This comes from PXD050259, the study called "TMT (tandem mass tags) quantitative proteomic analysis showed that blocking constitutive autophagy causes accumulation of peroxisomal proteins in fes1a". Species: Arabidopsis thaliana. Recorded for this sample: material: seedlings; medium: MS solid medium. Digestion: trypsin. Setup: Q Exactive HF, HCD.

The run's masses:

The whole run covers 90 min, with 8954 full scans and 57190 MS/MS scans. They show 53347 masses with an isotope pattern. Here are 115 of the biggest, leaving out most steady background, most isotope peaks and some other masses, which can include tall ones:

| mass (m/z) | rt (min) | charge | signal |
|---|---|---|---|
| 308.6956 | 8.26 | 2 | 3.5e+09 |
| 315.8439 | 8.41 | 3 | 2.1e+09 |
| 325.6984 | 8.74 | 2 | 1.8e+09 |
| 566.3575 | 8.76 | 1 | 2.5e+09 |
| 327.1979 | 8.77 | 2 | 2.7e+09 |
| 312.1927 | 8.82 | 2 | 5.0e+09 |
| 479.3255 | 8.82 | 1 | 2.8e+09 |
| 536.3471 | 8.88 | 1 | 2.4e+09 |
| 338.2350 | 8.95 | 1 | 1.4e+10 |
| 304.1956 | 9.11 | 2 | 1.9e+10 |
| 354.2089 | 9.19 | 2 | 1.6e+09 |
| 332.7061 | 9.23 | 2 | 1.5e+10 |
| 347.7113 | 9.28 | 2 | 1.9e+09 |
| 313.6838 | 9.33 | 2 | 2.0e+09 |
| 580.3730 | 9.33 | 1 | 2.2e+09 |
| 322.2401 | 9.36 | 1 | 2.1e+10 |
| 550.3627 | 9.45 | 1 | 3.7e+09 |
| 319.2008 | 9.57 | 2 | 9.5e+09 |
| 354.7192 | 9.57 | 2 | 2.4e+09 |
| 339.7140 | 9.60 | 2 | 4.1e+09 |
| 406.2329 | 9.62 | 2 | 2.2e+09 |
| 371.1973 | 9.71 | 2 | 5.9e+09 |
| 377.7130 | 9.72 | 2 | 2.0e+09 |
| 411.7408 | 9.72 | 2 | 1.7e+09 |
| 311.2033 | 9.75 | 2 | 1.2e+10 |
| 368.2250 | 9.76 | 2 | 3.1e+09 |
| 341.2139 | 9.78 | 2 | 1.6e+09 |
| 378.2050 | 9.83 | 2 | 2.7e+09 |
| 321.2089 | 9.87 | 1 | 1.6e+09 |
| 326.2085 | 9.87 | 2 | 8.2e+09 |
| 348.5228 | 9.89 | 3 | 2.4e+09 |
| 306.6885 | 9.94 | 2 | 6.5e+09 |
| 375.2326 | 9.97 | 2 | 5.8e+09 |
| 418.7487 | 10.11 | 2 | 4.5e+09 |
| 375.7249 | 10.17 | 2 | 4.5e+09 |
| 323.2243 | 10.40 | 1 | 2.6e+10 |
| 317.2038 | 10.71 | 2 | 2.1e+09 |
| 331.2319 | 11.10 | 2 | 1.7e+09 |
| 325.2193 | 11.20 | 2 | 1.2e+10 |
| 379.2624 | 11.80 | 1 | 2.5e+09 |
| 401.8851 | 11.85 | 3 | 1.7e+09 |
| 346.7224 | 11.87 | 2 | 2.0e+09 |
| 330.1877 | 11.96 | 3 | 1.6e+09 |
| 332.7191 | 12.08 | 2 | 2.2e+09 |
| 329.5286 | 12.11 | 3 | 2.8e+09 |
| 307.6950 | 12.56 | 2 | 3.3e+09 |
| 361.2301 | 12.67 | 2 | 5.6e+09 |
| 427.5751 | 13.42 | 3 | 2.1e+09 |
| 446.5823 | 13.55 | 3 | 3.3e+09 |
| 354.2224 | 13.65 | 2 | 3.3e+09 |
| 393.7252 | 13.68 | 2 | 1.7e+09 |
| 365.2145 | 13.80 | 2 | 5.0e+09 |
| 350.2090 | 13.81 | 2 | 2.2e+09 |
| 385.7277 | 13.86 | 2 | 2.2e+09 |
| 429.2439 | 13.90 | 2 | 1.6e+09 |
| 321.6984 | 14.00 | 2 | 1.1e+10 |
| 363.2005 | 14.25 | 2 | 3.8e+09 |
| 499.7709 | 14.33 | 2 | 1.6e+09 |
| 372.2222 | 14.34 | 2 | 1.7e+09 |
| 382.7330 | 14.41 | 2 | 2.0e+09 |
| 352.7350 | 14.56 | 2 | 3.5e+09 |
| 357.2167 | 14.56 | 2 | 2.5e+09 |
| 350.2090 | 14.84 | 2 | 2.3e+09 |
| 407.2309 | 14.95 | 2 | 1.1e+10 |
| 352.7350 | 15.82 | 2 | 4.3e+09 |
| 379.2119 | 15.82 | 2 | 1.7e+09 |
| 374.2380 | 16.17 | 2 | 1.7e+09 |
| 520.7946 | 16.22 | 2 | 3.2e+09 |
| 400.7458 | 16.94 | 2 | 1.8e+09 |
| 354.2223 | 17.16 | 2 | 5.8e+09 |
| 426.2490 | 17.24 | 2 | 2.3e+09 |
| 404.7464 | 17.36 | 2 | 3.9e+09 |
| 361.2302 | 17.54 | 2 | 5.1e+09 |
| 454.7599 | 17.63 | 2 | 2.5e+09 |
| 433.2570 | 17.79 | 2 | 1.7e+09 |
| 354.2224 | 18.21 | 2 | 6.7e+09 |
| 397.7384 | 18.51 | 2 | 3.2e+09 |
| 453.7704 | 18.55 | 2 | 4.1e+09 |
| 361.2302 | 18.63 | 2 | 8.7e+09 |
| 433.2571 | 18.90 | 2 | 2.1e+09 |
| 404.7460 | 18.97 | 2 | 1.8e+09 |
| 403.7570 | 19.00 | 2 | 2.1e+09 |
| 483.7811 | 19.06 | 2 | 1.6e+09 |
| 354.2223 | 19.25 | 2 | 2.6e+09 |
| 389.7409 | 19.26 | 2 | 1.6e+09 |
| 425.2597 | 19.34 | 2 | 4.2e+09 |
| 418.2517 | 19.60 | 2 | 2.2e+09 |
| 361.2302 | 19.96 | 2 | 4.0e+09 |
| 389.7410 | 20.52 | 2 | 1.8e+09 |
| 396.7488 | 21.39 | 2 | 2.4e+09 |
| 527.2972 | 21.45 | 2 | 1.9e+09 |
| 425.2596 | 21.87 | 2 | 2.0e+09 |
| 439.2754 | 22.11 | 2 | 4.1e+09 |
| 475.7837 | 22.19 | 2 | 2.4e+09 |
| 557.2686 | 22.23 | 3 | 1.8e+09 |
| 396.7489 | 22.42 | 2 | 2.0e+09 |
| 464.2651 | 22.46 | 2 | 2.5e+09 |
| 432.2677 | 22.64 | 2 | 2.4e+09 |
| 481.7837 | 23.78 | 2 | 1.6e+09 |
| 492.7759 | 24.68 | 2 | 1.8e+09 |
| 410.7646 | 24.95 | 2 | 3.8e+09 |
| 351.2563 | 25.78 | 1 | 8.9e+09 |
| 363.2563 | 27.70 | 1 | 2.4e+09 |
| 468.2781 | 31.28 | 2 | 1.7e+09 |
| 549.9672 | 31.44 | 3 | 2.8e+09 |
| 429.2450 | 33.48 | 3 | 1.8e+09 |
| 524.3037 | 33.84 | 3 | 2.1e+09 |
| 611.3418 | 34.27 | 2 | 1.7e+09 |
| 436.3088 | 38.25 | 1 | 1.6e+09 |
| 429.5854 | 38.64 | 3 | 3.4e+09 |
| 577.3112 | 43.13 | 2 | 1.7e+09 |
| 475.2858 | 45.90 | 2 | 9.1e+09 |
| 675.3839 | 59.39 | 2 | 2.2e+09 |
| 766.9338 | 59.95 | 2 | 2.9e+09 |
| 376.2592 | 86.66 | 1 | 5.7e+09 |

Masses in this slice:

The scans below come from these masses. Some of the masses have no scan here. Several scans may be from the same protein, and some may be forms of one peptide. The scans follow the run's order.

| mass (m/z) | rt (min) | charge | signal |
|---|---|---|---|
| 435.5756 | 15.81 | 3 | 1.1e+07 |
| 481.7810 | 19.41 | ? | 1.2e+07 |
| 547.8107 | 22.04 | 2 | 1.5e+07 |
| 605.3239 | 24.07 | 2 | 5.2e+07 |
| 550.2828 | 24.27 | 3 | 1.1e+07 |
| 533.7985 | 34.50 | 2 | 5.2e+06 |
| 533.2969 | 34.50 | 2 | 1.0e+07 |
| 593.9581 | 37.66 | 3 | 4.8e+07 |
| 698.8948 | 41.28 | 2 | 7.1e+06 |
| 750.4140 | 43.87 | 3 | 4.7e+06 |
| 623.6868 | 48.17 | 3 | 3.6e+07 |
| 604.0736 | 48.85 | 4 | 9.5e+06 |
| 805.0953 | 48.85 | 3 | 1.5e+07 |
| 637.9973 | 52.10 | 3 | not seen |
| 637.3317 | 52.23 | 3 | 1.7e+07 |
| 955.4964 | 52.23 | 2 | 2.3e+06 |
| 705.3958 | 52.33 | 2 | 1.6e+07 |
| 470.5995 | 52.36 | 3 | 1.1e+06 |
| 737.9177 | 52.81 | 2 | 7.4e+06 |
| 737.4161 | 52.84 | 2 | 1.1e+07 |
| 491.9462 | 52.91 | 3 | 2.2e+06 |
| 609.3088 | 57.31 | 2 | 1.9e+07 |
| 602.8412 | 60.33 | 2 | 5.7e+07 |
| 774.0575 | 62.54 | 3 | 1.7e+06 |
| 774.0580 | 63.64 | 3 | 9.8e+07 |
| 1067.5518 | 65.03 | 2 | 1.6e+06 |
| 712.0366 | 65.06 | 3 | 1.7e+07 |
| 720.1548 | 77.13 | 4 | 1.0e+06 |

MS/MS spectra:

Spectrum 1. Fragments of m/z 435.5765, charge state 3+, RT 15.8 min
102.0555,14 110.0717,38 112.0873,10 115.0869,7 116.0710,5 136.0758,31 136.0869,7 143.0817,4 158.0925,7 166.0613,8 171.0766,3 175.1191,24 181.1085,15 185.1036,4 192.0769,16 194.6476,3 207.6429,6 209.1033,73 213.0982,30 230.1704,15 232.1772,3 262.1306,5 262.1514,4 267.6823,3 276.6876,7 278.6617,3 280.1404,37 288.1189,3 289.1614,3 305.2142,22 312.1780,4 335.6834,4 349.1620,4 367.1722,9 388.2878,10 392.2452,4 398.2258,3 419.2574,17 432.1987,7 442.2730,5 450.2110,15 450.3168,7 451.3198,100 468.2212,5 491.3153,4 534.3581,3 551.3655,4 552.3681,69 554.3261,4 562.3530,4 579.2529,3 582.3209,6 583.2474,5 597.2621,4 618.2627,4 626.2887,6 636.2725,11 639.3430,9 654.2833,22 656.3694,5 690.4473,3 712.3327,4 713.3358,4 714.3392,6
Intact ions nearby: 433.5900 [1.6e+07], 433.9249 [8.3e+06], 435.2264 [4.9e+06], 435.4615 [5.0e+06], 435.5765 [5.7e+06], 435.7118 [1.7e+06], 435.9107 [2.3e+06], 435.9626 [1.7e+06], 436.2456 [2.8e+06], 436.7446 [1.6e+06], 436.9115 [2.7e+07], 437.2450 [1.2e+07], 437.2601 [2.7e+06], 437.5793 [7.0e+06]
Peptide matches:
1. AHASTEGVTK(tmtpro) [firm, 99%]
Peak assignments: y1 +K(tmtpro) at 451.3198; y2 +T at 552.3681; y2^2 at 276.6876; y5^2 +EGV at 419.2574; b2 +AH at 209.1033; b3 +A at 280.1404; b4 +S at 367.1722; b5 +T at 468.2212; b6 +E at 597.2621; b7 +G at 654.2833; y2-H2O at 534.3581; y2-H2O^2 at 267.6823; y4-H2O at 690.4473; b3-H2O at 262.1306; b4-H2O at 349.1620; b5-H2O at 450.2110; b6-H2O at 579.2529; b7-H2O at 636.2725; a2 at 181.1085; a7 at 626.2887; internal TEG at 288.1189; E immonium at 102.0555; H immonium at 110.0717; whole tag at 305.2142

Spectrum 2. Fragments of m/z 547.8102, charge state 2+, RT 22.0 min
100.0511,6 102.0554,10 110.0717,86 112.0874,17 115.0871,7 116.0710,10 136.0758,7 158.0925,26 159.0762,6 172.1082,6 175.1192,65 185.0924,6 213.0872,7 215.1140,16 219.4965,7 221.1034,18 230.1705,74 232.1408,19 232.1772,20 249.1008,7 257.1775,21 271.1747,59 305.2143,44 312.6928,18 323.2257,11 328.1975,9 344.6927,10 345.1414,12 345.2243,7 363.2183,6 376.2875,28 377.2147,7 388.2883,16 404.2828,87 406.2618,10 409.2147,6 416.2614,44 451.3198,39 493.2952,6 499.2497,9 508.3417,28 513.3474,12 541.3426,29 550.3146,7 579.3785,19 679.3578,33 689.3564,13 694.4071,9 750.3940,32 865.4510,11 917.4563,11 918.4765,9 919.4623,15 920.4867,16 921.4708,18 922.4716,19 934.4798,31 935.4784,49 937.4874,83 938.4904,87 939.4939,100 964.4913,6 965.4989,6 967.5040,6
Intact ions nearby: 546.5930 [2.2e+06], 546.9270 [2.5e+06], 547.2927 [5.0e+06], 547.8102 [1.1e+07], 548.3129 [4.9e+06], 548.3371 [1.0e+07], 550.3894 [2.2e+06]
Peptide matches:
1. (tmtpro)-TSGEALGR [firm, 99%]
Peak assignments: y1 +R at 175.1192; y2 +G at 232.1408; y3 +L at 345.2243; y4 +A at 416.2614; y7 +SGE at 689.3564; b1 +(tmtpro)-T at 406.2618; b2 +S at 493.2952; b3 +G at 550.3146; b4 +E at 679.3578; b5 +A at 750.3940; y1-NH3 at 158.0925; y2-NH3 at 215.1140; y3-NH3 at 328.1975; E immonium at 102.0554; R-NH3 immonium at 112.0874; whole tag at 305.2143

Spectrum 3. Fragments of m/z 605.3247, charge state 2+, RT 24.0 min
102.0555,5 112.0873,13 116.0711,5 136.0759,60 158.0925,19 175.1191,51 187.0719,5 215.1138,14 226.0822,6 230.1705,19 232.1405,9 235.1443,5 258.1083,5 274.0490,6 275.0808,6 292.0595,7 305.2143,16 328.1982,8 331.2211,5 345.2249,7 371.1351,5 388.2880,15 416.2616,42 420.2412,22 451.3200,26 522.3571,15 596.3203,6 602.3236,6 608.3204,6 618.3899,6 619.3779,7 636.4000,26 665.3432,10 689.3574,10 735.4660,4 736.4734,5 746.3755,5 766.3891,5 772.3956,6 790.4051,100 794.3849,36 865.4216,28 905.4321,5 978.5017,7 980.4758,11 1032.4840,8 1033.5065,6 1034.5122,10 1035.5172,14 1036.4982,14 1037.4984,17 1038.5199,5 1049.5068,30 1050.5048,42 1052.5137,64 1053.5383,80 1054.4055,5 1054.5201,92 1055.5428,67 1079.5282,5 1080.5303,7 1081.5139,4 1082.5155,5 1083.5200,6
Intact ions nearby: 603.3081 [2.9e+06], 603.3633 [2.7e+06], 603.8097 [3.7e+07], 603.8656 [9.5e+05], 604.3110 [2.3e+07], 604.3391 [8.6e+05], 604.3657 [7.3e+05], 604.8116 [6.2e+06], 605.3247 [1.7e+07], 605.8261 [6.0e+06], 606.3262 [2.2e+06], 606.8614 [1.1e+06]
Compared with scan 2, this peptide measures about 115.03 Da heavier. Recurring here: that scan's y1, y2, y3, y4 and y7. Shifted by that mass: that scan's b2 to 608.3204 (b3 here), b3 to 665.3432 (b4 here), b4 to 794.3849 (b5 here), b5 to 865.4216 (b6 here).
Peptide matches:
1. (tmtpro)-DTSGEALGR [firm, 99%]
Peak assignments: y1 +R at 175.1191; y2 +G at 232.1405; y3 +L at 345.2249; y4 +A at 416.2616; y6 +GE at 602.3236; y7 +S at 689.3574; y8 +T at 790.4051; b1 +(tmtpro)-D at 420.2412; b3 +TS at 608.3204; b4 +G at 665.3432; b5 +E at 794.3849; b6 +A at 865.4216; b7 +L at 978.5017; y1-NH3 at 158.0925; y2-NH3 at 215.1138; y3-NH3 at 328.1982; y8-H2O at 772.3956; a5 at 766.3891; parent-H2O^2 at 596.3203; internal GEA at 258.1083; E immonium at 102.0555; R-NH3 immonium at 112.0873; whole tag at 305.2143

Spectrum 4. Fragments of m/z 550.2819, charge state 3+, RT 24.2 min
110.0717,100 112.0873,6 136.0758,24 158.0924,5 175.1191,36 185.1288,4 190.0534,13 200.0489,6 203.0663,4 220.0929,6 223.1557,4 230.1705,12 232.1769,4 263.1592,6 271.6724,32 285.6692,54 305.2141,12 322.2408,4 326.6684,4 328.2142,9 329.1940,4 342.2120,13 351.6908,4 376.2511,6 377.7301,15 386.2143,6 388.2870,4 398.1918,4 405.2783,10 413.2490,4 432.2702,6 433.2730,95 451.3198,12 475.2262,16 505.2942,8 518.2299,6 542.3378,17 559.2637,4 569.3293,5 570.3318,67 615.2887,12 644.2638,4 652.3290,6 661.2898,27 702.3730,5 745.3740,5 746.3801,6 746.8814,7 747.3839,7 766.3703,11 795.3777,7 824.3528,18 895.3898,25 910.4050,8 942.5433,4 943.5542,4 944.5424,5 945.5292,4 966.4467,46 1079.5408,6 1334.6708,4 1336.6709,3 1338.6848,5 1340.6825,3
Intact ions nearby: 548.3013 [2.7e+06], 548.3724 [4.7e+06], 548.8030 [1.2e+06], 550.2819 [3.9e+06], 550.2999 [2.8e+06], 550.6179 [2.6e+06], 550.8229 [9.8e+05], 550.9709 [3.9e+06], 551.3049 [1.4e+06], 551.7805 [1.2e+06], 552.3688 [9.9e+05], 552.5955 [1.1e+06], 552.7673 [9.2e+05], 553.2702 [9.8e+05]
Peptide matches:
1. (tmtpro)-QHIAAYGEGNER [firm, 99%]
Peak assignments: y1 +R at 175.1191; y4 +GNE at 475.2262; y6 +GE at 661.2898; y7 +Y at 824.3528; y8 +A at 895.3898; b1 +(tmtpro)-Q at 433.2730; b2 +H at 570.3318; b2^2 at 285.6692; b3^2 +I at 342.2120; b4^2 +A at 377.7301; b5^2 +A at 413.2490; y1-NH3 at 158.0924; y6-NH3 at 644.2638; a1 at 405.2783; a2 at 542.3378; internal IA at 185.1288; H immonium at 110.0717; R-NH3 immonium at 112.0873; Y immonium at 136.0758; whole tag at 305.2141

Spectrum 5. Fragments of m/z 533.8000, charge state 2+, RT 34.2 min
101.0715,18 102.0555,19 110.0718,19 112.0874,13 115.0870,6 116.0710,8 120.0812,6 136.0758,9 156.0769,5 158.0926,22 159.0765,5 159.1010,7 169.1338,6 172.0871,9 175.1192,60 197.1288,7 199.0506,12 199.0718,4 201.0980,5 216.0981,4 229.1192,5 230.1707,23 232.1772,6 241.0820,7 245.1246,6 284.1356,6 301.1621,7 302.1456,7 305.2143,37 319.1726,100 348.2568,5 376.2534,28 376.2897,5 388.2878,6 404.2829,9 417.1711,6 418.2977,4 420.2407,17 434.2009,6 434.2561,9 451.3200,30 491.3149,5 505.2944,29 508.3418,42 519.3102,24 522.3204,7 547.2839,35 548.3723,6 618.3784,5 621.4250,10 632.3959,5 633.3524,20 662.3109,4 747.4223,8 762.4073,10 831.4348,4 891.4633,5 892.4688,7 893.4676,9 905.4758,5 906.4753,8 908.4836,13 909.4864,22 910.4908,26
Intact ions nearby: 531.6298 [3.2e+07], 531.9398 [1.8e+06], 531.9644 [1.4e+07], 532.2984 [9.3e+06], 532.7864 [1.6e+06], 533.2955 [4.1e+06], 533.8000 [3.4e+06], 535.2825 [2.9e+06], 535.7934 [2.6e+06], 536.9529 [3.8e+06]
Peptide matches:
1. (tmtpro)-VDLDGSR at M+1 [firm, 98%]
Peak assignments: y1 +R at 175.1192; y3 +GS at 319.1726; y4 +D at 434.2009; y5 +L at 547.2839; y6 +D at 662.3109; b1 +(tmtpro)-V at 404.2829; b2 +D at 519.3102; b3 +L at 632.3959; b4 +D at 747.4223; y1-NH3 at 158.0926; y2-NH3 at 245.1246; y3-H2O at 301.1621; y3-NH3 at 302.1456; y4-NH3 at 417.1711; a1 at 376.2897; a2 at 491.3149; R-NH3 immonium at 112.0874; whole tag at 305.2143

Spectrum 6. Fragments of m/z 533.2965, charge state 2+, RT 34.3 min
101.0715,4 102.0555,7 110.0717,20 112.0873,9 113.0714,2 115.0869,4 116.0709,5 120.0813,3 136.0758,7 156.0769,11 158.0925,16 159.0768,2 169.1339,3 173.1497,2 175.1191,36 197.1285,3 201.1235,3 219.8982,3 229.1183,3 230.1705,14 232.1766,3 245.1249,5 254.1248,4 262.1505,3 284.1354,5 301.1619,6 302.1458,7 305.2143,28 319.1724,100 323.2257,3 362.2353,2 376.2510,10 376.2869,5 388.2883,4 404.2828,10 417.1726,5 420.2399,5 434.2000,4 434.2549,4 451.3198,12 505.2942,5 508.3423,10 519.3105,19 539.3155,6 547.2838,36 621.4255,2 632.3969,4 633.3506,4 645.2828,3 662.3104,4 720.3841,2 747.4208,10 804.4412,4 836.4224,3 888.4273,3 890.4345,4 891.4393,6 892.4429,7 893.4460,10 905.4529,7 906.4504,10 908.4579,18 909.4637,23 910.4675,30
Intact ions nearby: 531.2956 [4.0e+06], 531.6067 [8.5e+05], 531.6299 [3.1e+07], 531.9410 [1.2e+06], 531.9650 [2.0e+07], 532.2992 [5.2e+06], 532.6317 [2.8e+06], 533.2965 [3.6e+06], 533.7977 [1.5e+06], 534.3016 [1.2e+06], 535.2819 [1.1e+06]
Peptide matches:
1. (tmtpro)-VDLDGSR [firm, 99%]
Peak assignments: y1 +R at 175.1191; y2 +S at 262.1505; y3 +G at 319.1724; y4 +D at 434.2000; y5 +L at 547.2838; y6 +D at 662.3104; b1 +(tmtpro)-V at 404.2828; b2 +D at 519.3105; b3 +L at 632.3969; b4 +D at 747.4208; b5 +G at 804.4412; y1-NH3 at 158.0925; y2-NH3 at 245.1249; y3-H2O at 301.1619; y3-NH3 at 302.1458; y4-NH3 at 417.1726; y6-NH3 at 645.2828; a1 at 376.2869; internal DL-CO at 201.1235; internal DL at 229.1183; R-NH3 immonium at 112.0873; whole tag at 305.2143

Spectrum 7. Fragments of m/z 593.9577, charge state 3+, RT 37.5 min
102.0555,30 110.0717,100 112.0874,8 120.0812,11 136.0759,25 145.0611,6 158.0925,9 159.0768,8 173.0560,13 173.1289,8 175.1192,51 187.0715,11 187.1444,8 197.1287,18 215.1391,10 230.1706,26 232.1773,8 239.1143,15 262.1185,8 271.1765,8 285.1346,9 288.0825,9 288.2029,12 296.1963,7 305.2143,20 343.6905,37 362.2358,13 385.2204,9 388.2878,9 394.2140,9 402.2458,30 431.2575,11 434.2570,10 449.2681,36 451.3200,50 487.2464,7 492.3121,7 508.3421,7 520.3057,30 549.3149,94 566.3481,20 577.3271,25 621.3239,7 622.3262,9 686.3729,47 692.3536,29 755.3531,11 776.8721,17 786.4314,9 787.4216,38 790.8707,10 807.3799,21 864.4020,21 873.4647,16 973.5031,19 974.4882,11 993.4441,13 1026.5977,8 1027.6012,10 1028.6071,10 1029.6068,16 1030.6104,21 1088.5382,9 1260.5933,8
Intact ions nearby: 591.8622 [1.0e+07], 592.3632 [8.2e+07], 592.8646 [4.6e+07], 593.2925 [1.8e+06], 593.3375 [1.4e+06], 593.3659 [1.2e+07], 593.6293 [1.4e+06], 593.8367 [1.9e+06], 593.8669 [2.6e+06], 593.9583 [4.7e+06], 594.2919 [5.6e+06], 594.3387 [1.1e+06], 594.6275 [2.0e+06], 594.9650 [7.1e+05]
Peptide matches:
1. (tmtpro)-GSAGDDGETHFNLR [firm, 99%]
Peak assignments: y1 +R at 175.1192; y2 +L at 288.2029; y3 +N at 402.2458; y4 +F at 549.3149; y5 +H at 686.3729; y5^2 at 343.6905; y6 +T at 787.4216; y6^2 at 394.2140; y8^2 +GE at 487.2464; b1 +(tmtpro)-G at 362.2358; b2 +S at 449.2681; b3 +A at 520.3057; b4 +G at 577.3271; b5 +D at 692.3536; b6 +D at 807.3799; b7 +G at 864.4020; b8 +E at 993.4441; y1-NH3 at 158.0925; y2-NH3 at 271.1765; y3-NH3 at 385.2204; b2-H2O at 431.2575; a3 at 492.3121; internal GD-CO at 145.0611; internal SA at 159.0768; internal GD at 173.0560; internal GE at 187.0715; internal TH at 239.1143; internal FN at 262.1185; internal HF at 285.1346; internal GDD at 288.0825; E immonium at 102.0555; H immonium at 110.0717; R-NH3 immonium at 112.0874; F immonium at 120.0812; whole tag at 305.2143

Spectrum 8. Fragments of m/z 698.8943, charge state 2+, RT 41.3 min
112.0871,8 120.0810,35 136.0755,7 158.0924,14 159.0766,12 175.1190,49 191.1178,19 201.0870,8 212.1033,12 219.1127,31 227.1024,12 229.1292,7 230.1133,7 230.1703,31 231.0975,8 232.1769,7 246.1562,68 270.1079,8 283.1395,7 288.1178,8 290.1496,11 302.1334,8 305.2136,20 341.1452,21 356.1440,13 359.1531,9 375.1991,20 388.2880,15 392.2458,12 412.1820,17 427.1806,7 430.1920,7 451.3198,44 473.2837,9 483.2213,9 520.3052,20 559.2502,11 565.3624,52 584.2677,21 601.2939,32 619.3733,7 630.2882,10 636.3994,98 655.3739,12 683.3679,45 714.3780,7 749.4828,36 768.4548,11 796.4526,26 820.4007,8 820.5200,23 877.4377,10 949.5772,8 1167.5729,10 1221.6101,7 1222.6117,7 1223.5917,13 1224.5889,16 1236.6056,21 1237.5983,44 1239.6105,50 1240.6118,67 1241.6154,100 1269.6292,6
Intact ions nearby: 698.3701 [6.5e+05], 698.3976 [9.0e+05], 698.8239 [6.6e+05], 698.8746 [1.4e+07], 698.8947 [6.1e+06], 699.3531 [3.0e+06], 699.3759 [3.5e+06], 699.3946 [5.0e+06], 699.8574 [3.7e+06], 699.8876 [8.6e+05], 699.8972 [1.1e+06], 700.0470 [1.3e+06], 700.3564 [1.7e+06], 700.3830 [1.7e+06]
Peptide matches:
1. FAAGTEAIANK(tmtpro) [firm, 99%]
Peak assignments: y1 +K(tmtpro) at 451.3198; y2 +N at 565.3624; y3 +A at 636.3994; y4 +I at 749.4828; y5 +A at 820.5200; b2 +FA at 219.1127; b3 +A at 290.1496; y3-NH3 at 619.3733; b6-H2O at 559.2502; b7-H2O at 630.2882; a2 at 191.1178; internal AGT-H2O at 212.1033; internal AGT at 230.1133; internal GTE-H2O at 270.1079; internal GTE at 288.1178; internal TEA at 302.1334; internal AGTE at 359.1531; F immonium at 120.0810; whole tag at 305.2136

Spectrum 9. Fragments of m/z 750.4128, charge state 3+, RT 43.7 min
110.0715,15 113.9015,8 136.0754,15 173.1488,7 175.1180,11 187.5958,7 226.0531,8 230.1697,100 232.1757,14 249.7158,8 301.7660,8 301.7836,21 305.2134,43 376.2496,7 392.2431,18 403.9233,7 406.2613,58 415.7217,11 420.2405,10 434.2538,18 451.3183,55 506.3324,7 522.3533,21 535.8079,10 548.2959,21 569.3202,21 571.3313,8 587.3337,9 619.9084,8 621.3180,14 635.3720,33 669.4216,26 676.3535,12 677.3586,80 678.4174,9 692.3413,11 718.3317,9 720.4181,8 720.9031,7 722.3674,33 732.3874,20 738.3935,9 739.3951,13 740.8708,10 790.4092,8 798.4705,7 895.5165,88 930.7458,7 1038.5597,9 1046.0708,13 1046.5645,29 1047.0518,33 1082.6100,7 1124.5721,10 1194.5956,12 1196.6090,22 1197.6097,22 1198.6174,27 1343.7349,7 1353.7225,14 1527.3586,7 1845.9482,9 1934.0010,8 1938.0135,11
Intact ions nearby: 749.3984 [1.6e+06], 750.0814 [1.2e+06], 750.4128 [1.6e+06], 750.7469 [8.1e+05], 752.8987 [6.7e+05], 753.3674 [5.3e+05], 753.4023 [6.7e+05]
Peptide matches:
1. (tmtpro)-EEEK(tmtpro)NDPEFAK(tmtpro) at M+1 [firm, 99%]
Peak assignments: y1 +K(tmtpro) at 451.3183; y2 +A at 522.3533; y3 +F at 669.4216; y4 +E at 798.4705; y5 +P at 895.5165; y7 +ND at 1124.5721; b1 +(tmtpro)-E at 434.2538; b3 +EE at 692.3413; b6 +K(tmtpro)ND at 1353.7225; b6^2 at 677.3586; b8^2 +PE at 790.4092; a1 at 406.2613; whole tag at 305.2134

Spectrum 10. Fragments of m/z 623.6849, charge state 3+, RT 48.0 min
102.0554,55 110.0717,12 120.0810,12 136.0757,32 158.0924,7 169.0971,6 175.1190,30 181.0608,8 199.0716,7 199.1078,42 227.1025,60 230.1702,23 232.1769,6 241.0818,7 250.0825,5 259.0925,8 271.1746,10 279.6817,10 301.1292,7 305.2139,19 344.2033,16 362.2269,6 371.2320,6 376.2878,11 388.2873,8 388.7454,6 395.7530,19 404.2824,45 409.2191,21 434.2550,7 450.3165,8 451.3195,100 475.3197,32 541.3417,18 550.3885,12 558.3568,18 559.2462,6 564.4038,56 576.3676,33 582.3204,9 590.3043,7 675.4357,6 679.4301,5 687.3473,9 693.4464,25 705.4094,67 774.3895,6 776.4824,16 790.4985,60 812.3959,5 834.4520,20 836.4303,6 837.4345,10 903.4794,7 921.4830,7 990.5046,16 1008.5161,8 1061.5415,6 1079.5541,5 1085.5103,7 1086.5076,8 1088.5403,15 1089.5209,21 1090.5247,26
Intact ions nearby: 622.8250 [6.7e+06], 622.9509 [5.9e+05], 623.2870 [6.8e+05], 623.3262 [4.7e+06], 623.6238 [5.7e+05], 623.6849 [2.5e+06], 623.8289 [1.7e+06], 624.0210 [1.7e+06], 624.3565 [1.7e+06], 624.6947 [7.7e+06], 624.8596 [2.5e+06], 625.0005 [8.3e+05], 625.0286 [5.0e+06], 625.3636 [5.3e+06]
Peptide matches:
1. (tmtpro)-VATEESSAPEIK(tmtpro) [firm, 99%]
Peak assignments: y1 +K(tmtpro) at 451.3195; y2 +I at 564.4038; y3 +E at 693.4464; y4 +P at 790.4985; y4^2 at 395.7530; b1 +(tmtpro)-V at 404.2824; b2 +A at 475.3197; b3 +T at 576.3676; b4 +E at 705.4094; b5 +E at 834.4520; b6 +S at 921.4830; b7 +S at 1008.5161; b8 +A at 1079.5541; y3-H2O at 675.4357; b3-H2O at 558.3568; b6-H2O at 903.4794; b7-H2O at 990.5046; b8-H2O at 1061.5415; a1 at 376.2878; internal AP at 169.0971; internal PE-CO at 199.1078; internal PE at 227.1025; internal EE-H2O at 241.0818; internal EE at 259.0925; E immonium at 102.0554; whole tag at 305.2139

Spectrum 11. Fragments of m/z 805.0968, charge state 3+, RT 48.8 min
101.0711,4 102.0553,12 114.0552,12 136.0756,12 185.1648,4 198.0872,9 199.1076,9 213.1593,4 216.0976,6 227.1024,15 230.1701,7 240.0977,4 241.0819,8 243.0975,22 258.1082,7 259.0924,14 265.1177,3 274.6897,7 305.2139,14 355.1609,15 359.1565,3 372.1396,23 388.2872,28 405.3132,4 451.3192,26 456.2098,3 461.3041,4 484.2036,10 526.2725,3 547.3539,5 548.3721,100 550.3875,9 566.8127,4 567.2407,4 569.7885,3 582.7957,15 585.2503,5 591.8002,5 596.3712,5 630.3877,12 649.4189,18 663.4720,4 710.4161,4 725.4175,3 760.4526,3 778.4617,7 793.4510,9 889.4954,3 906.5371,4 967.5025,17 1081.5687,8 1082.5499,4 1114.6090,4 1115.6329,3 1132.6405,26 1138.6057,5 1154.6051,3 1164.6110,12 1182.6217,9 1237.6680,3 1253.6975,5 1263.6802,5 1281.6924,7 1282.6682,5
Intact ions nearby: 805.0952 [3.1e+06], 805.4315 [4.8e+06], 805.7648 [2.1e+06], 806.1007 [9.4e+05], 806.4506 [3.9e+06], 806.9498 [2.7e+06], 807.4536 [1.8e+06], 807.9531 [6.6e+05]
Peptide matches:
1. (ac)-AEEYK(tmtpro)NTVPEQETPK(tmtpro) [firm, 99%]
Peak assignments: y1 +K(tmtpro) at 451.3192; y2 +P at 548.3721; y2^2 at 274.6897; y3 +T at 649.4189; y4 +E at 778.4617; y7^2 +PEQ at 566.8127; b1 +(ac)-A at 114.0552; b2 +E at 243.0975; b3 +E at 372.1396; b5 +YK(tmtpro) at 967.5025; b7^2 +NT at 591.8002; y4-H2O at 760.4526; y5-NH3 at 889.4954; y7-H2O at 1114.6090; b7-H2O^2 at 582.7957; internal NT-H2O at 198.0872; internal TP at 199.1076; internal NT at 216.0976; internal PE at 227.1024; internal EQ-H2O at 240.0977; internal EE-H2O at 241.0819; internal EQ at 258.1082; internal EE at 259.0924; internal PEQ at 355.1609; internal QET at 359.1565; internal QETP at 456.2098; internal PEQE at 484.2036; internal K(tmtpro)N at 547.3539; internal PEQET at 585.2503; internal YK(tmtpro) at 596.3712; internal YK(tmtpro)N at 710.4161; internal EYK(tmtpro) at 725.4175; Q immonium at 101.0711; E immonium at 102.0553; Y immonium at 136.0756; whole tag at 305.2139

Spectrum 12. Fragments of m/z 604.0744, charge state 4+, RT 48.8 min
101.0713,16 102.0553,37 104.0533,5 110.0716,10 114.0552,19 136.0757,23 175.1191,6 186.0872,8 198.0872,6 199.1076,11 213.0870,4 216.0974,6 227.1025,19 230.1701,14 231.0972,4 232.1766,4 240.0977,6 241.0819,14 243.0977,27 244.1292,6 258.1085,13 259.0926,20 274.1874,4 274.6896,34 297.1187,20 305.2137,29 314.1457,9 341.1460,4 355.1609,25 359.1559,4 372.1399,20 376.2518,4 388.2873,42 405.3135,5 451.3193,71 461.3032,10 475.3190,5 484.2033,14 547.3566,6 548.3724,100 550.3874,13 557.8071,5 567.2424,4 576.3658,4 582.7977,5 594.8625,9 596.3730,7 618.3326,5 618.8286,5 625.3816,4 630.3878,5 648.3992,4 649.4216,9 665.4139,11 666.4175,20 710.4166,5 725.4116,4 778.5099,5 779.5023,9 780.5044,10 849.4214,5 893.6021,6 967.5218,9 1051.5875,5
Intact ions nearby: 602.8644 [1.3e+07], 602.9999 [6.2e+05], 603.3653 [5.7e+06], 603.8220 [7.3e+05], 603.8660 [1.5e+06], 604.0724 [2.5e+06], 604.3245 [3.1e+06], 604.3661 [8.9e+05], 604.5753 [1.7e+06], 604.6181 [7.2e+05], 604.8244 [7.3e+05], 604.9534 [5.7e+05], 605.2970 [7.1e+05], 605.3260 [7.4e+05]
Same neutral mass as scan 11, at another charge and at about the same time. The peaks in common include that scan's b1, b2, b3, y1, y2, y2^2 and y3.
Peptide matches:
1. (ac)-AEEYK(tmtpro)NTVPEQETPK(tmtpro) [firm, 99%]
Peak assignments: y1 +K(tmtpro) at 451.3193; y2 +P at 548.3724; y2^2 at 274.6896; y3 +T at 649.4216; b1 +(ac)-A at 114.0552; b2 +E at 243.0977; b3 +E at 372.1399; y7-H2O^2 at 557.8071; b7-H2O^2 at 582.7977; internal QET-H2O at 341.1460; internal PEQ at 355.1609; internal QET at 359.1559; internal PEQE at 484.2033; internal K(tmtpro)NT-H2O at 630.3878; internal K(tmtpro)NT at 648.3992; internal YK(tmtpro)N at 710.4166; internal EYK(tmtpro) at 725.4116; Q immonium at 101.0713; E immonium at 102.0553; Y immonium at 136.0757; whole tag at 305.2137

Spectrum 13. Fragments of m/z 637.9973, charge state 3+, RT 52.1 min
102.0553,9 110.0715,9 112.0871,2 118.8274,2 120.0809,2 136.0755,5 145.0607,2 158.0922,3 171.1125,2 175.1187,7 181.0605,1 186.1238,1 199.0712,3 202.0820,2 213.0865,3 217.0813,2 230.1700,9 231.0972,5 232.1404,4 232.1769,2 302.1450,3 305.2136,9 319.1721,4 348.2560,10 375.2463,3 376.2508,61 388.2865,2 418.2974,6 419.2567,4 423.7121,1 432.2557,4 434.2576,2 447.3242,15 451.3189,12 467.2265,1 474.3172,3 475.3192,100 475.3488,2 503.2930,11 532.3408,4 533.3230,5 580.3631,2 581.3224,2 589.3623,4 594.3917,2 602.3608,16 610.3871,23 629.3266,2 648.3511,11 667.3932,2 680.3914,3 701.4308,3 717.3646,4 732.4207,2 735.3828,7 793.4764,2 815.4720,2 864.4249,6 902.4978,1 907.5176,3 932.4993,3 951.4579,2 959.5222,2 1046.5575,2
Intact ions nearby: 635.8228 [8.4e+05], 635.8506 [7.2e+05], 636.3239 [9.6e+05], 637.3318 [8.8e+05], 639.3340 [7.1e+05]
Peptide matches:
1. (tmtpro)-IDDSESGSNVVALGSR at M+2 [firm, 99%]
Peak assignments: y1 +R at 175.1187; y3 +GS at 319.1721; y4 +L at 432.2557; y5 +A at 503.2930; y6 +V at 602.3608; y7 +V at 701.4308; y8 +N at 815.4720; y9 +S at 902.4978; y10 +G at 959.5222; y11 +S at 1046.5575; b1 +(tmtpro)-I at 418.2974; b2 +D at 533.3230; b3 +D at 648.3511; b4 +S at 735.3828; b5 +E at 864.4249; b6 +S at 951.4579; y1-NH3 at 158.0922; y3-NH3 at 302.1450; E immonium at 102.0553; R-NH3 immonium at 112.0871; whole tag at 305.2136

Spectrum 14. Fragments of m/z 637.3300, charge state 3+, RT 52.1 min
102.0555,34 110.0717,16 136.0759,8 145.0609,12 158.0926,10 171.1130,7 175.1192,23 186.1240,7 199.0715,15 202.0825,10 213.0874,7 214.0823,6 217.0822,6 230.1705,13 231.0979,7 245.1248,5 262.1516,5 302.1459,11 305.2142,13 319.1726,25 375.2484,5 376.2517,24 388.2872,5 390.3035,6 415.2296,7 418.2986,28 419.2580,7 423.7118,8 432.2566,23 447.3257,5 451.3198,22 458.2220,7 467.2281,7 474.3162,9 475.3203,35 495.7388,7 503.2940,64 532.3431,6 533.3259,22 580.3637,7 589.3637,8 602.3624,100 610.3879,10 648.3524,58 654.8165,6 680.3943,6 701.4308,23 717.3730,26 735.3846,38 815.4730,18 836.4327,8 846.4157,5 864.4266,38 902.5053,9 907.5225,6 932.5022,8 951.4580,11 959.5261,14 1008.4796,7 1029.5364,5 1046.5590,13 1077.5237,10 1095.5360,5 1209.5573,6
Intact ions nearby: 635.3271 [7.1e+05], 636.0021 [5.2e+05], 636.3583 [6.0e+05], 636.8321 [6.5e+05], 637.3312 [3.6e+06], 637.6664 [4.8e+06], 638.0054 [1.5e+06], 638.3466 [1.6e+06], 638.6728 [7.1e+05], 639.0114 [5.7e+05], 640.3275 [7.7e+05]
Peptide matches:
1. (tmtpro)-IDDSESGSNVVALGSR [firm, 99%]
Peak assignments: y1 +R at 175.1192; y2 +S at 262.1516; y3 +G at 319.1726; y4 +L at 432.2566; y5 +A at 503.2940; y6 +V at 602.3624; y7 +V at 701.4308; y8 +N at 815.4730; y9 +S at 902.5053; y10 +G at 959.5261; y11 +S at 1046.5590; b1 +(tmtpro)-I at 418.2986; b2 +D at 533.3259; b3 +D at 648.3524; b4 +S at 735.3846; b5 +E at 864.4266; b6 +S at 951.4580; b7 +G at 1008.4796; b9 +SN at 1209.5573; y1-NH3 at 158.0926; y2-NH3 at 245.1248; y3-NH3 at 302.1459; y4-NH3 at 415.2296; y11-NH3 at 1029.5364; b4-H2O at 717.3730; b5-H2O at 846.4157; a1 at 390.3035; a5 at 836.4327; internal SG at 145.0609; internal VA at 171.1130; internal SE-H2O at 199.0715; internal SN at 202.0825; internal SE at 217.0822; E immonium at 102.0555; whole tag at 305.2142

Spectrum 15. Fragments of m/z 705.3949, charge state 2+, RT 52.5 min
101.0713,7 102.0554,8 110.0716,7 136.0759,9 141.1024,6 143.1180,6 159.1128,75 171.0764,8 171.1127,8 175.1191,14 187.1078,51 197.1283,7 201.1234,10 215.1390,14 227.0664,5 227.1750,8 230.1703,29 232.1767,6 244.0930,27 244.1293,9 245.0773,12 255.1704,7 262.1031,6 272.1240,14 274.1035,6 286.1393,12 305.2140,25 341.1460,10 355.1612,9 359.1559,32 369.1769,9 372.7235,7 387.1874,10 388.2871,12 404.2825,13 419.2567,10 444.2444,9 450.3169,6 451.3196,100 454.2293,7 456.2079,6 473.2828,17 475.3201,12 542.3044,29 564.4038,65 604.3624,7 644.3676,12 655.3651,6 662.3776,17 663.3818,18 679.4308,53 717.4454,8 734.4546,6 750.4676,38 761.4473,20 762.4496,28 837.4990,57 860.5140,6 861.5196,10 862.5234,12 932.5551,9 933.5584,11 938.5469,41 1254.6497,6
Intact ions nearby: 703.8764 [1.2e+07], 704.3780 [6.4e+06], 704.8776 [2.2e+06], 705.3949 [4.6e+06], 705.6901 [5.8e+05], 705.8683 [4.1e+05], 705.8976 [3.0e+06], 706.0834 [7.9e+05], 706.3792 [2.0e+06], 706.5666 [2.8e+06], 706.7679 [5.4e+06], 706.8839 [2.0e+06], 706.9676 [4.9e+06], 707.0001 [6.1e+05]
Peptide matches:
1. SVGDLTSADLK(tmtpro) [firm, 99%]
Peak assignments: y1 +K(tmtpro) at 451.3196; y2 +L at 564.4038; y3 +D at 679.4308; y4 +A at 750.4676; y5 +S at 837.4990; y5^2 at 419.2567; y6 +T at 938.5469; b2 +SV at 187.1078; b3 +G at 244.1293; b4 +D at 359.1559; b4-H2O at 341.1460; b5-H2O at 454.2293; a2 at 159.1128; internal LT-H2O at 197.1283; internal LT at 215.1390; internal VGD at 272.1240; internal SAD at 274.1035; internal GDL at 286.1393; internal GDLT at 387.1874; whole tag at 305.2140

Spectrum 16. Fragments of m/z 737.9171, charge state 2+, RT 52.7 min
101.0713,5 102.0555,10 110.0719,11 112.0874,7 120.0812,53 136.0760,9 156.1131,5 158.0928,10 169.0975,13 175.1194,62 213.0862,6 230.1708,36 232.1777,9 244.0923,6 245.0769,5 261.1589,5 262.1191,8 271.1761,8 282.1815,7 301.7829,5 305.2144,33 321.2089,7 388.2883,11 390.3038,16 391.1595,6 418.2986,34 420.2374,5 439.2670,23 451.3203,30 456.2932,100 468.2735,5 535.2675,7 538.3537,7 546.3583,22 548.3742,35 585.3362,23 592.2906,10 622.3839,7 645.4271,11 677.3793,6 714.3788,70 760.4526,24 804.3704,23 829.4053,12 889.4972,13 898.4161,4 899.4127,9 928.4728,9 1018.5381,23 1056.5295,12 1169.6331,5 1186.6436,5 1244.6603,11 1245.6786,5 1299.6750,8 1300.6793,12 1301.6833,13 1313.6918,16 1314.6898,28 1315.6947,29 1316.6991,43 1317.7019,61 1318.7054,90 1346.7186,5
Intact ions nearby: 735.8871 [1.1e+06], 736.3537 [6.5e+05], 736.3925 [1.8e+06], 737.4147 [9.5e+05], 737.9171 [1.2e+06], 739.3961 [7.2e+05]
Peptide matches:
1. (tmtpro)-LQVDEEPAIR at M+1 [firm, 99%]
Peak assignments: y1 +R at 175.1194; y4 +PAI at 456.2932; y5 +E at 585.3362; y6 +E at 714.3788; y7 +D at 829.4053; y8 +V at 928.4728; y9 +Q at 1056.5295; b1 +(tmtpro)-L at 418.2986; b2 +Q at 546.3583; b3 +V at 645.4271; b4 +D at 760.4526; b5 +E at 889.4972; b6 +E at 1018.5381; y1-NH3 at 158.0928; y2-NH3 at 271.1761; y4-NH3 at 439.2670; a1 at 390.3038; internal PAI at 282.1815; Q immonium at 101.0713; E immonium at 102.0555; R-NH3 immonium at 112.0874; whole tag at 305.2144

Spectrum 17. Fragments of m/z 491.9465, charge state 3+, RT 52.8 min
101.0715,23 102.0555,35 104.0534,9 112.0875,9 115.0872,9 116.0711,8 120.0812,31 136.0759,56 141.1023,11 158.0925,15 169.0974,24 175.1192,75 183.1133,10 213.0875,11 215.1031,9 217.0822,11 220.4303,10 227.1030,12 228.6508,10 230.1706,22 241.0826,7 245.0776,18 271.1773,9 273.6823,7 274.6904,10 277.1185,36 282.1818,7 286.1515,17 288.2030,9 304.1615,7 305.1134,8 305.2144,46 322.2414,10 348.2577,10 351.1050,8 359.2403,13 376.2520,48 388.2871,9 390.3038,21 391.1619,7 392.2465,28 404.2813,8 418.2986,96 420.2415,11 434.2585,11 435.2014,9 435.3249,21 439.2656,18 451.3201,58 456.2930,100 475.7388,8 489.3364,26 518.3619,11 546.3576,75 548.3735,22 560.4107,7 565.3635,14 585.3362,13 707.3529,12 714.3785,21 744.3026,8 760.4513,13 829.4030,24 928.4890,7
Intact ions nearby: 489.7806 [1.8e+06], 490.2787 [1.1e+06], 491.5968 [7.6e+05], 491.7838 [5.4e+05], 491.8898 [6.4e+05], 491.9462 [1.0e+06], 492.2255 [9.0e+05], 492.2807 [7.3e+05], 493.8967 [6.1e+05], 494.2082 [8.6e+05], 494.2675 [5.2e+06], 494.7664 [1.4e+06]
Peptide matches:
1. (tmtpro)-LQVDEEPAIR [firm, 99%]
Peak assignments: y1 +R at 175.1192; y2 +I at 288.2030; y3 +A at 359.2403; y4 +P at 456.2930; y4^2 at 228.6508; y5 +E at 585.3362; y6 +E at 714.3785; y7 +D at 829.4030; b1 +(tmtpro)-L at 418.2986; b2 +Q at 546.3576; b4 +VD at 760.4513; y1-NH3 at 158.0925; y2-NH3 at 271.1773; y4-NH3 at 439.2656; a1 at 390.3038; a2 at 518.3619; internal PAI at 282.1818; Q immonium at 101.0715; E immonium at 102.0555; R-NH3 immonium at 112.0875; whole tag at 305.2144

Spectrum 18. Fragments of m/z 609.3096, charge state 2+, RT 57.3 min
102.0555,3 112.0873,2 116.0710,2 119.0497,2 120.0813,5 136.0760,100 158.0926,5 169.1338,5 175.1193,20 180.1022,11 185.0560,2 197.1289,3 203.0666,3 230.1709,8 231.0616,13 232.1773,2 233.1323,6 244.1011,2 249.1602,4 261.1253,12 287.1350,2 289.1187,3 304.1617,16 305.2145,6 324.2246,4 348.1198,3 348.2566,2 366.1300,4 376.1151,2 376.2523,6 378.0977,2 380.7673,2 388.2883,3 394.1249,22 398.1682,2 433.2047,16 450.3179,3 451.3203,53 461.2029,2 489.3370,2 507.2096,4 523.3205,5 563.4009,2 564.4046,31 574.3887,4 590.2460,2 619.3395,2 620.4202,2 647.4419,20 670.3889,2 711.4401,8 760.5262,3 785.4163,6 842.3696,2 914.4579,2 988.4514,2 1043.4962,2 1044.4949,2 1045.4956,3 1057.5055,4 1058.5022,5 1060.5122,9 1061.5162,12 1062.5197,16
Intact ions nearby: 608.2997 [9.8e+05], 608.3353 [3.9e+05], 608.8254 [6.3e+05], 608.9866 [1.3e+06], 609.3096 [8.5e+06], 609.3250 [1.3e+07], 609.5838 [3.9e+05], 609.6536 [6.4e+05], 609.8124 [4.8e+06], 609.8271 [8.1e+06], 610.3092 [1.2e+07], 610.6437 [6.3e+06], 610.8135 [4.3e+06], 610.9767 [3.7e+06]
Peptide matches:
1. (tmtpro)-AFFDEER [firm, 99%]
Peak assignments: y1 +R at 175.1193; y2 +E at 304.1617; y3 +E at 433.2047; y6 +FFD at 842.3696; b1 +(tmtpro)-A at 376.2523; b2 +F at 523.3205; b3 +F at 670.3889; b4 +D at 785.4163; b5 +E at 914.4579; b6 +E at 1043.4962; y1-NH3 at 158.0926; y2-NH3 at 287.1350; a1 at 348.2566; E immonium at 102.0555; R-NH3 immonium at 112.0873; F immonium at 120.0813; whole tag at 305.2145; b6 isotope at 1044.4949

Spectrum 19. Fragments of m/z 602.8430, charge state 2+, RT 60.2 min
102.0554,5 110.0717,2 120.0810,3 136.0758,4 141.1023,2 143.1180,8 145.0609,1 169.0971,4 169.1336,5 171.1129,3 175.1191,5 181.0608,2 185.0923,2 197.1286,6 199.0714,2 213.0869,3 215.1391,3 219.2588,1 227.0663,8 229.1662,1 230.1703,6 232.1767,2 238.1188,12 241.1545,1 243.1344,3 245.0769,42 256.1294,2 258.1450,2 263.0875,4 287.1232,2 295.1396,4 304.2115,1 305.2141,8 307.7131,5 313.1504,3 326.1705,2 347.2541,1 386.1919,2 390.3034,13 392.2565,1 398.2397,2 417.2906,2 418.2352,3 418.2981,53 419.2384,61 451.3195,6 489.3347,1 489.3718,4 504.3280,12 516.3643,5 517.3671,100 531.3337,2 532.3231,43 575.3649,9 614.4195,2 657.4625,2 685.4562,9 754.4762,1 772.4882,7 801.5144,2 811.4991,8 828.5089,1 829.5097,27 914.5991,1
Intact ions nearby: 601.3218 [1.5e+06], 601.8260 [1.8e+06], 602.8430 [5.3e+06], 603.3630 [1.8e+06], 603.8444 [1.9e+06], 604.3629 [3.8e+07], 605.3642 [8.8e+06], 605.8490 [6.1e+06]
Peptide matches:
1. (tmtpro)-IVPASGIED [firm, 99%]
Peak assignments: y2 +ED at 263.0875; b1 +(tmtpro)-I at 418.2981; b2 +V at 517.3671; b3 +P at 614.4195; b4 +A at 685.4562; b5 +S at 772.4882; b6 +G at 829.5097; y2-H2O at 245.0769; b5-H2O at 754.4762; b6-H2O at 811.4991; a1 at 390.3034; a2 at 489.3718; a4 at 657.4625; a6 at 801.5144; internal PA-CO at 141.1023; internal GI-CO at 143.1180; internal SG at 145.0609; internal PA at 169.0971; internal VP-CO at 169.1336; internal GI at 171.1129; internal VP at 197.1286; internal IE-CO at 215.1391; internal PAS-H2O at 238.1188; internal IE at 243.1344; internal PAS at 256.1294; internal SGI at 258.1450; internal PASG at 313.1504; E immonium at 102.0554; whole tag at 305.2141

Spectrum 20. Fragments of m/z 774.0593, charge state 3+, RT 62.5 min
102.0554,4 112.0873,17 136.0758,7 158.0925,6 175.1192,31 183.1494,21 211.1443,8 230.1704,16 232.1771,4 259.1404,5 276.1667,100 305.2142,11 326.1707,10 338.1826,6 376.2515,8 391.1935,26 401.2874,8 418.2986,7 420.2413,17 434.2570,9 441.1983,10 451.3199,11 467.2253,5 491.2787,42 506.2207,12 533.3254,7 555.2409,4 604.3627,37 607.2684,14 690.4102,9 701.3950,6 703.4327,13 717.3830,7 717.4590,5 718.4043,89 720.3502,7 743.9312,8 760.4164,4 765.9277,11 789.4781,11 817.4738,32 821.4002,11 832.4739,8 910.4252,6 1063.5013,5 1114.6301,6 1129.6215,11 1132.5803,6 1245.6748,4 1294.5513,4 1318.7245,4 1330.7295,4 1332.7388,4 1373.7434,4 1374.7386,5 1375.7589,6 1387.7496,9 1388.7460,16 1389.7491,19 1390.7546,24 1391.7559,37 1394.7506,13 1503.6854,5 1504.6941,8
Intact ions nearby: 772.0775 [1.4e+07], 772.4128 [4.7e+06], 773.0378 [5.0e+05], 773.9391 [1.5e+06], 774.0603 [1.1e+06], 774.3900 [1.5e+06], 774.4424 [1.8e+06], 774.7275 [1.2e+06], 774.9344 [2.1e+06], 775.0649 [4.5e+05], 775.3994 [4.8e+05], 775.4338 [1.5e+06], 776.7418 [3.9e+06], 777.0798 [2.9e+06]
Peptide matches:
1. (tmtpro)-ADLNVPLDDNQTITDDTR [firm, 99%]
Peak assignments: y1 +R at 175.1192; y2 +T at 276.1667; y3 +D at 391.1935; y4 +D at 506.2207; y5 +T at 607.2684; y6 +I at 720.3502; y7 +T at 821.4002; y9 +NQ at 1063.5013; y13 at 1503.6854; b1 +(tmtpro)-A at 376.2515; b2 +D at 491.2787; b3 +L at 604.3627; b4 +N at 718.4043; b5 +V at 817.4738; y1-NH3 at 158.0925; y2-NH3 at 259.1404; a4 at 690.4102; a5 at 789.4781; internal PL-CO at 183.1494; internal PL at 211.1443; internal PLD at 326.1707; internal PLDD at 441.1983; internal PLDDN at 555.2409; R-NH3 immonium at 112.0873; whole tag at 305.2142; y13 isotope at 1504.6941

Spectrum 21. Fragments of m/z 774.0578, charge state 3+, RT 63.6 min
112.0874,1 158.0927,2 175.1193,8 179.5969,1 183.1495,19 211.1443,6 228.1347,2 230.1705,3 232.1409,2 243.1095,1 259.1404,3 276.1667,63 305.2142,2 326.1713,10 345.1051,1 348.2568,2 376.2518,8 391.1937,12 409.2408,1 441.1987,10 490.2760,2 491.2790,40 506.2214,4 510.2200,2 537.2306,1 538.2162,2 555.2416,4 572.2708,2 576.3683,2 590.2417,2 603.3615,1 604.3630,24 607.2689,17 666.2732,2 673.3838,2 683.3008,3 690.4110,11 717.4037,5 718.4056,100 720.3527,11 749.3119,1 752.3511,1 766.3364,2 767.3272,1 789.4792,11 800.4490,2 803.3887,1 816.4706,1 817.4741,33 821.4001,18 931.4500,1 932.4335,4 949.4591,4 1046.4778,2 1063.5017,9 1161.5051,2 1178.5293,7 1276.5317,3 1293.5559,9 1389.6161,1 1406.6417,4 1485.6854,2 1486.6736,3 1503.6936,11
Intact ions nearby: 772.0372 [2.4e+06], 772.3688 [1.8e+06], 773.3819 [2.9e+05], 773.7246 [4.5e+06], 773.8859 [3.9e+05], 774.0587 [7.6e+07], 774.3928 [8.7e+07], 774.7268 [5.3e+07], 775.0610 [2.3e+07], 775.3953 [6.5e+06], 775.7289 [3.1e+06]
The same precursor as scan 20. Recurring here: that scan's y2, y3, y4, y5, y6, y7, y9 and y13.
Peptide matches:
1. (tmtpro)-ADLNVPLDDNQTITDDTR [firm, 99%]
Peak assignments: y1 +R at 175.1193; y2 +T at 276.1667; y3 +D at 391.1937; y4 +D at 506.2214; y5 +T at 607.2689; y6 +I at 720.3527; y7 +T at 821.4001; y8 +Q at 949.4591; y9 +N at 1063.5017; y10 +D at 1178.5293; y11 +D at 1293.5559; y12 +L at 1406.6417; y13 +P at 1503.6936; y13^2 at 752.3511; b1 +(tmtpro)-A at 376.2518; b2 +D at 491.2790; b3 +L at 604.3630; b4 +N at 718.4056; b5 +V at 817.4741; y1-NH3 at 158.0927; y2-NH3 at 259.1404; y5-NH3 at 590.2417; y7-H2O at 803.3887; y8-H2O at 931.4500; y8-NH3 at 932.4335; y9-NH3 at 1046.4778; y10-NH3 at 1161.5051; y11-NH3 at 1276.5317; y12-NH3 at 1389.6161; y13-H2O at 1485.6854; y13-NH3 at 1486.6736; b5-NH3 at 800.4490; a1 at 348.2568; a3 at 576.3683; a4 at 690.4110; a5 at 789.4792; internal PL-CO at 183.1495; internal PL at 211.1443; internal LN at 228.1347; internal NQ at 243.1095; internal PLD at 326.1713; internal DDN at 345.1051; internal PLDD at 441.1987; internal PLDDN at 555.2416; internal PLDDNQ at 683.3008; R-NH3 immonium at 112.0874; whole tag at 305.2142

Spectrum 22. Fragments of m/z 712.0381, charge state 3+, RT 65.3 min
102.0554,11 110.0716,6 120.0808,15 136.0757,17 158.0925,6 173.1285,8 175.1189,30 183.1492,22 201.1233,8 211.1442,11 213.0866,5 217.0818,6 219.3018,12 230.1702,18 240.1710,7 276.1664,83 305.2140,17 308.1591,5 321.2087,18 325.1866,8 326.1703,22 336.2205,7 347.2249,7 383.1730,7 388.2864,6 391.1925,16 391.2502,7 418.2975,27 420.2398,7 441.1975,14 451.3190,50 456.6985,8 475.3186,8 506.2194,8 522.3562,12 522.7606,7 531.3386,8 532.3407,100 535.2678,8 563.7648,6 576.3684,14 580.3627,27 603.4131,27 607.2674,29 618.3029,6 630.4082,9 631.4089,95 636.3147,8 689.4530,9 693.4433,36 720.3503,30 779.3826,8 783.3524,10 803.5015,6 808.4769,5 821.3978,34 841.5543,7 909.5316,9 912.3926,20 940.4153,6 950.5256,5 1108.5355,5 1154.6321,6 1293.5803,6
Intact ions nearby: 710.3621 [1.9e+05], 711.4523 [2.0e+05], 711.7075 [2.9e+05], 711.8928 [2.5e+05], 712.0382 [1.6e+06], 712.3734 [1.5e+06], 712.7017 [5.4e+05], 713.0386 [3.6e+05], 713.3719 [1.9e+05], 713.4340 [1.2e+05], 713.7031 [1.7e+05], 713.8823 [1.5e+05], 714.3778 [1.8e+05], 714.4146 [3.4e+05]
Compared with scan 21, the neutral mass is about 186.06 Da lighter. Recurring here: that scan's y1, y2, y3, y4, y5, y6 and y7. Moved by the same mass: scan 21's b3 to 418.2975 (b1 here), b4 to 532.3407 (b2 here), b5 to 631.4089 (b3 here).
Peptide matches:
1. (tmtpro)-LNVPLDDNQTITDDTR [firm, 99%]
Peak assignments: y1 +R at 175.1189; y2 +T at 276.1664; y3 +D at 391.1925; y4 +D at 506.2194; y5 +T at 607.2674; y6 +I at 720.3503; y7 +T at 821.3978; b1 +(tmtpro)-L at 418.2975; b2 +N at 532.3407; b3 +V at 631.4089; y1-NH3 at 158.0925; a3 at 603.4131; internal PL-CO at 183.1492; internal PL at 211.1442; internal TD at 217.0818; internal PLD at 326.1703; internal PLDD at 441.1975; whole tag at 305.2140

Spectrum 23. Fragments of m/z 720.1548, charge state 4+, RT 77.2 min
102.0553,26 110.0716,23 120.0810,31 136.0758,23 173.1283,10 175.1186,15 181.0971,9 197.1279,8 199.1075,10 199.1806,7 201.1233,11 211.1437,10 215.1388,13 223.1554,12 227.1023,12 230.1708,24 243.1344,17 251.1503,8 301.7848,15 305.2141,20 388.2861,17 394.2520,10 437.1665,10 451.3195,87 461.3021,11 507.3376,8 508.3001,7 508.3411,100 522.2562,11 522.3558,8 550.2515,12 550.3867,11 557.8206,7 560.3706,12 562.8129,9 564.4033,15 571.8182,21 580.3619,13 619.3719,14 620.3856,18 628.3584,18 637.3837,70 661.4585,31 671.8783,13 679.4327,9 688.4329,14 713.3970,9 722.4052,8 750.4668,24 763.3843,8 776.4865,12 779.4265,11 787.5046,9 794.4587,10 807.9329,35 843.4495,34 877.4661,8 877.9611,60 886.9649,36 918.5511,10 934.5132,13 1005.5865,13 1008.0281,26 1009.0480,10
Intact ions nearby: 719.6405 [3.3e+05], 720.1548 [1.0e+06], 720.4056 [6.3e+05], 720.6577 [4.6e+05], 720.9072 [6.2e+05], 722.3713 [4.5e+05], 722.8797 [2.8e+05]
Peptide matches:
1. (tmtpro)-VGVAGVMSHISTGGGASLELLEGK(tmtpro) [firm, 99%]
Peak assignments: y1 +K(tmtpro) at 451.3195; y2 +G at 508.3411; y3 +E at 637.3837; y4 +L at 750.4668; b2 +(tmtpro)-VG at 461.3021; b3 +V at 560.3706; b5 +AG at 688.4329; b6 +V at 787.5046; b7 +M at 918.5511; b8 +S at 1005.5865; b9^2 +H at 571.8182; b10^2 +I at 628.3584; b11^2 +S at 671.8783; b12^2 +T at 722.4052; b14^2 +GG at 779.4265; b15^2 +G at 807.9329; b16^2 +A at 843.4495; b17^2 +S at 886.9649; b19^2 +LE at 1008.0281; y3-H2O at 619.3719; b9-H2O^2 at 562.8129; b12-H2O^2 at 713.3970; b17-H2O^2 at 877.9611; b18-H2O^2 at 934.5132; internal IS-CO at 173.1283; internal IS at 201.1233; internal LE-CO at 215.1388; internal HI-CO at 223.1554; internal LE at 243.1344; internal HI at 251.1503; E immonium at 102.0553; H immonium at 110.0716; whole tag at 305.2141

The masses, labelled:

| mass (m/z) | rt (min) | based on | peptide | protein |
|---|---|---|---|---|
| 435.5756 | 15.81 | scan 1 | AHASTEGVTK(tmtpro) | PGK1 (or a close relative) |
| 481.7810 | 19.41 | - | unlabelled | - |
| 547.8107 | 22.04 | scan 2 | (tmtpro)-TSGEALGR | HSP90-3 (or a close relative) |
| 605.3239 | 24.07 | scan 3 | (tmtpro)-DTSGEALGR | HSP90-3 (or a close relative) |
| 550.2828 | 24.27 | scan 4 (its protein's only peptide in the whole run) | (tmtpro)-QHIAAYGEGNER | GLN1-5 (rests on one peptide) |
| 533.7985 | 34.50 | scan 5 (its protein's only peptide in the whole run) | (tmtpro)-VDLDGSR at M+1 | DDB1B (rests on one peptide) |
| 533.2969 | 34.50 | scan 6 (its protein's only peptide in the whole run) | (tmtpro)-VDLDGSR | DDB1B (rests on one peptide) |
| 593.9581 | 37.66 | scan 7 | (tmtpro)-GSAGDDGETHFNLR | SUFE1 |
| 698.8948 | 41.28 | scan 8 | FAAGTEAIANK(tmtpro) | PGK1 |
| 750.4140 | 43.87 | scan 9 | (tmtpro)-EEEK(tmtpro)NDPEFAK(tmtpro) at M+1 | PGK1 (or a close relative) |
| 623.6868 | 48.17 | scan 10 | (tmtpro)-VATEESSAPEIK(tmtpro) | ERD10 |
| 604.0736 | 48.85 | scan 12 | (ac)-AEEYK(tmtpro)NTVPEQETPK(tmtpro) | ERD10 |
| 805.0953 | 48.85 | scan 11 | (ac)-AEEYK(tmtpro)NTVPEQETPK(tmtpro) | ERD10 |
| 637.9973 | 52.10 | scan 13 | (tmtpro)-IDDSESGSNVVALGSR at M+2 | SUFE1 |
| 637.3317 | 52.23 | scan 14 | (tmtpro)-IDDSESGSNVVALGSR | SUFE1 |
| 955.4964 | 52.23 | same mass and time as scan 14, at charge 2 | (tmtpro)-IDDSESGSNVVALGSR | SUFE1 |
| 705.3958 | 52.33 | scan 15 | SVGDLTSADLK(tmtpro) | PGK1 |
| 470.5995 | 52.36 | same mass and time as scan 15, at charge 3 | SVGDLTSADLK(tmtpro) | PGK1 |
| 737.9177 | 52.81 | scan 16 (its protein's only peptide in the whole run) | (tmtpro)-LQVDEEPAIR at M+1 | CTEXP (rests on one peptide) |
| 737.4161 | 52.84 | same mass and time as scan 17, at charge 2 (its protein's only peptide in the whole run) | (tmtpro)-LQVDEEPAIR | CTEXP (rests on one peptide) |
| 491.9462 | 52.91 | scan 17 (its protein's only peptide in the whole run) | (tmtpro)-LQVDEEPAIR | CTEXP (rests on one peptide) |
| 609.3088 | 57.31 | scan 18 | (tmtpro)-AFFDEER | SUFE1 |
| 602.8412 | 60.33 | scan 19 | (tmtpro)-IVPASGIED | PGK1 |
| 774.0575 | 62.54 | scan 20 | (tmtpro)-ADLNVPLDDNQTITDDTR | PGK1 |
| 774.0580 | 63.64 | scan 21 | (tmtpro)-ADLNVPLDDNQTITDDTR | PGK1 |
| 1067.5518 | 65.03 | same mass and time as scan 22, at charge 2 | (tmtpro)-LNVPLDDNQTITDDTR | PGK1 |
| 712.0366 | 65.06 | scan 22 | (tmtpro)-LNVPLDDNQTITDDTR | PGK1 |
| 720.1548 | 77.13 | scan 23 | (tmtpro)-VGVAGVMSHISTGGGASLELLEGK(tmtpro) | PGK1 (or a close relative) |

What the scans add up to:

- Scans 1, 8, 9, 15, 19, 20, 21, 22 and 23: 8 peptides of Phosphoglycerate kinase 1, chloroplastic (PGK1, Q9LD57). These scans cover residues 81-91, 99-116, 201-211, 231-240, 360-368, 407-417 and 442-465 of its 481 residues. 3 of the peptides could also come from a close relative.
- Scans 2 and 3: 2 peptides of Heat shock protein 90-3 (HSP90-3, P51818). These scans cover residues 162-170 of its 699 residues. Each could also come from a close relative.
- Scans 7, 13, 14 and 18: 3 peptides of SufE-like protein 1, chloroplastic/mitochondrial (SUFE1, Q84W65). These scans cover residues 139-145, 266-281 and 315-328 of its 371 residues.
- Scans 10, 11 and 12: 2 peptides of Dehydrin ERD10 (ERD10, P42759). These scans cover residues 2-28 of its 260 residues.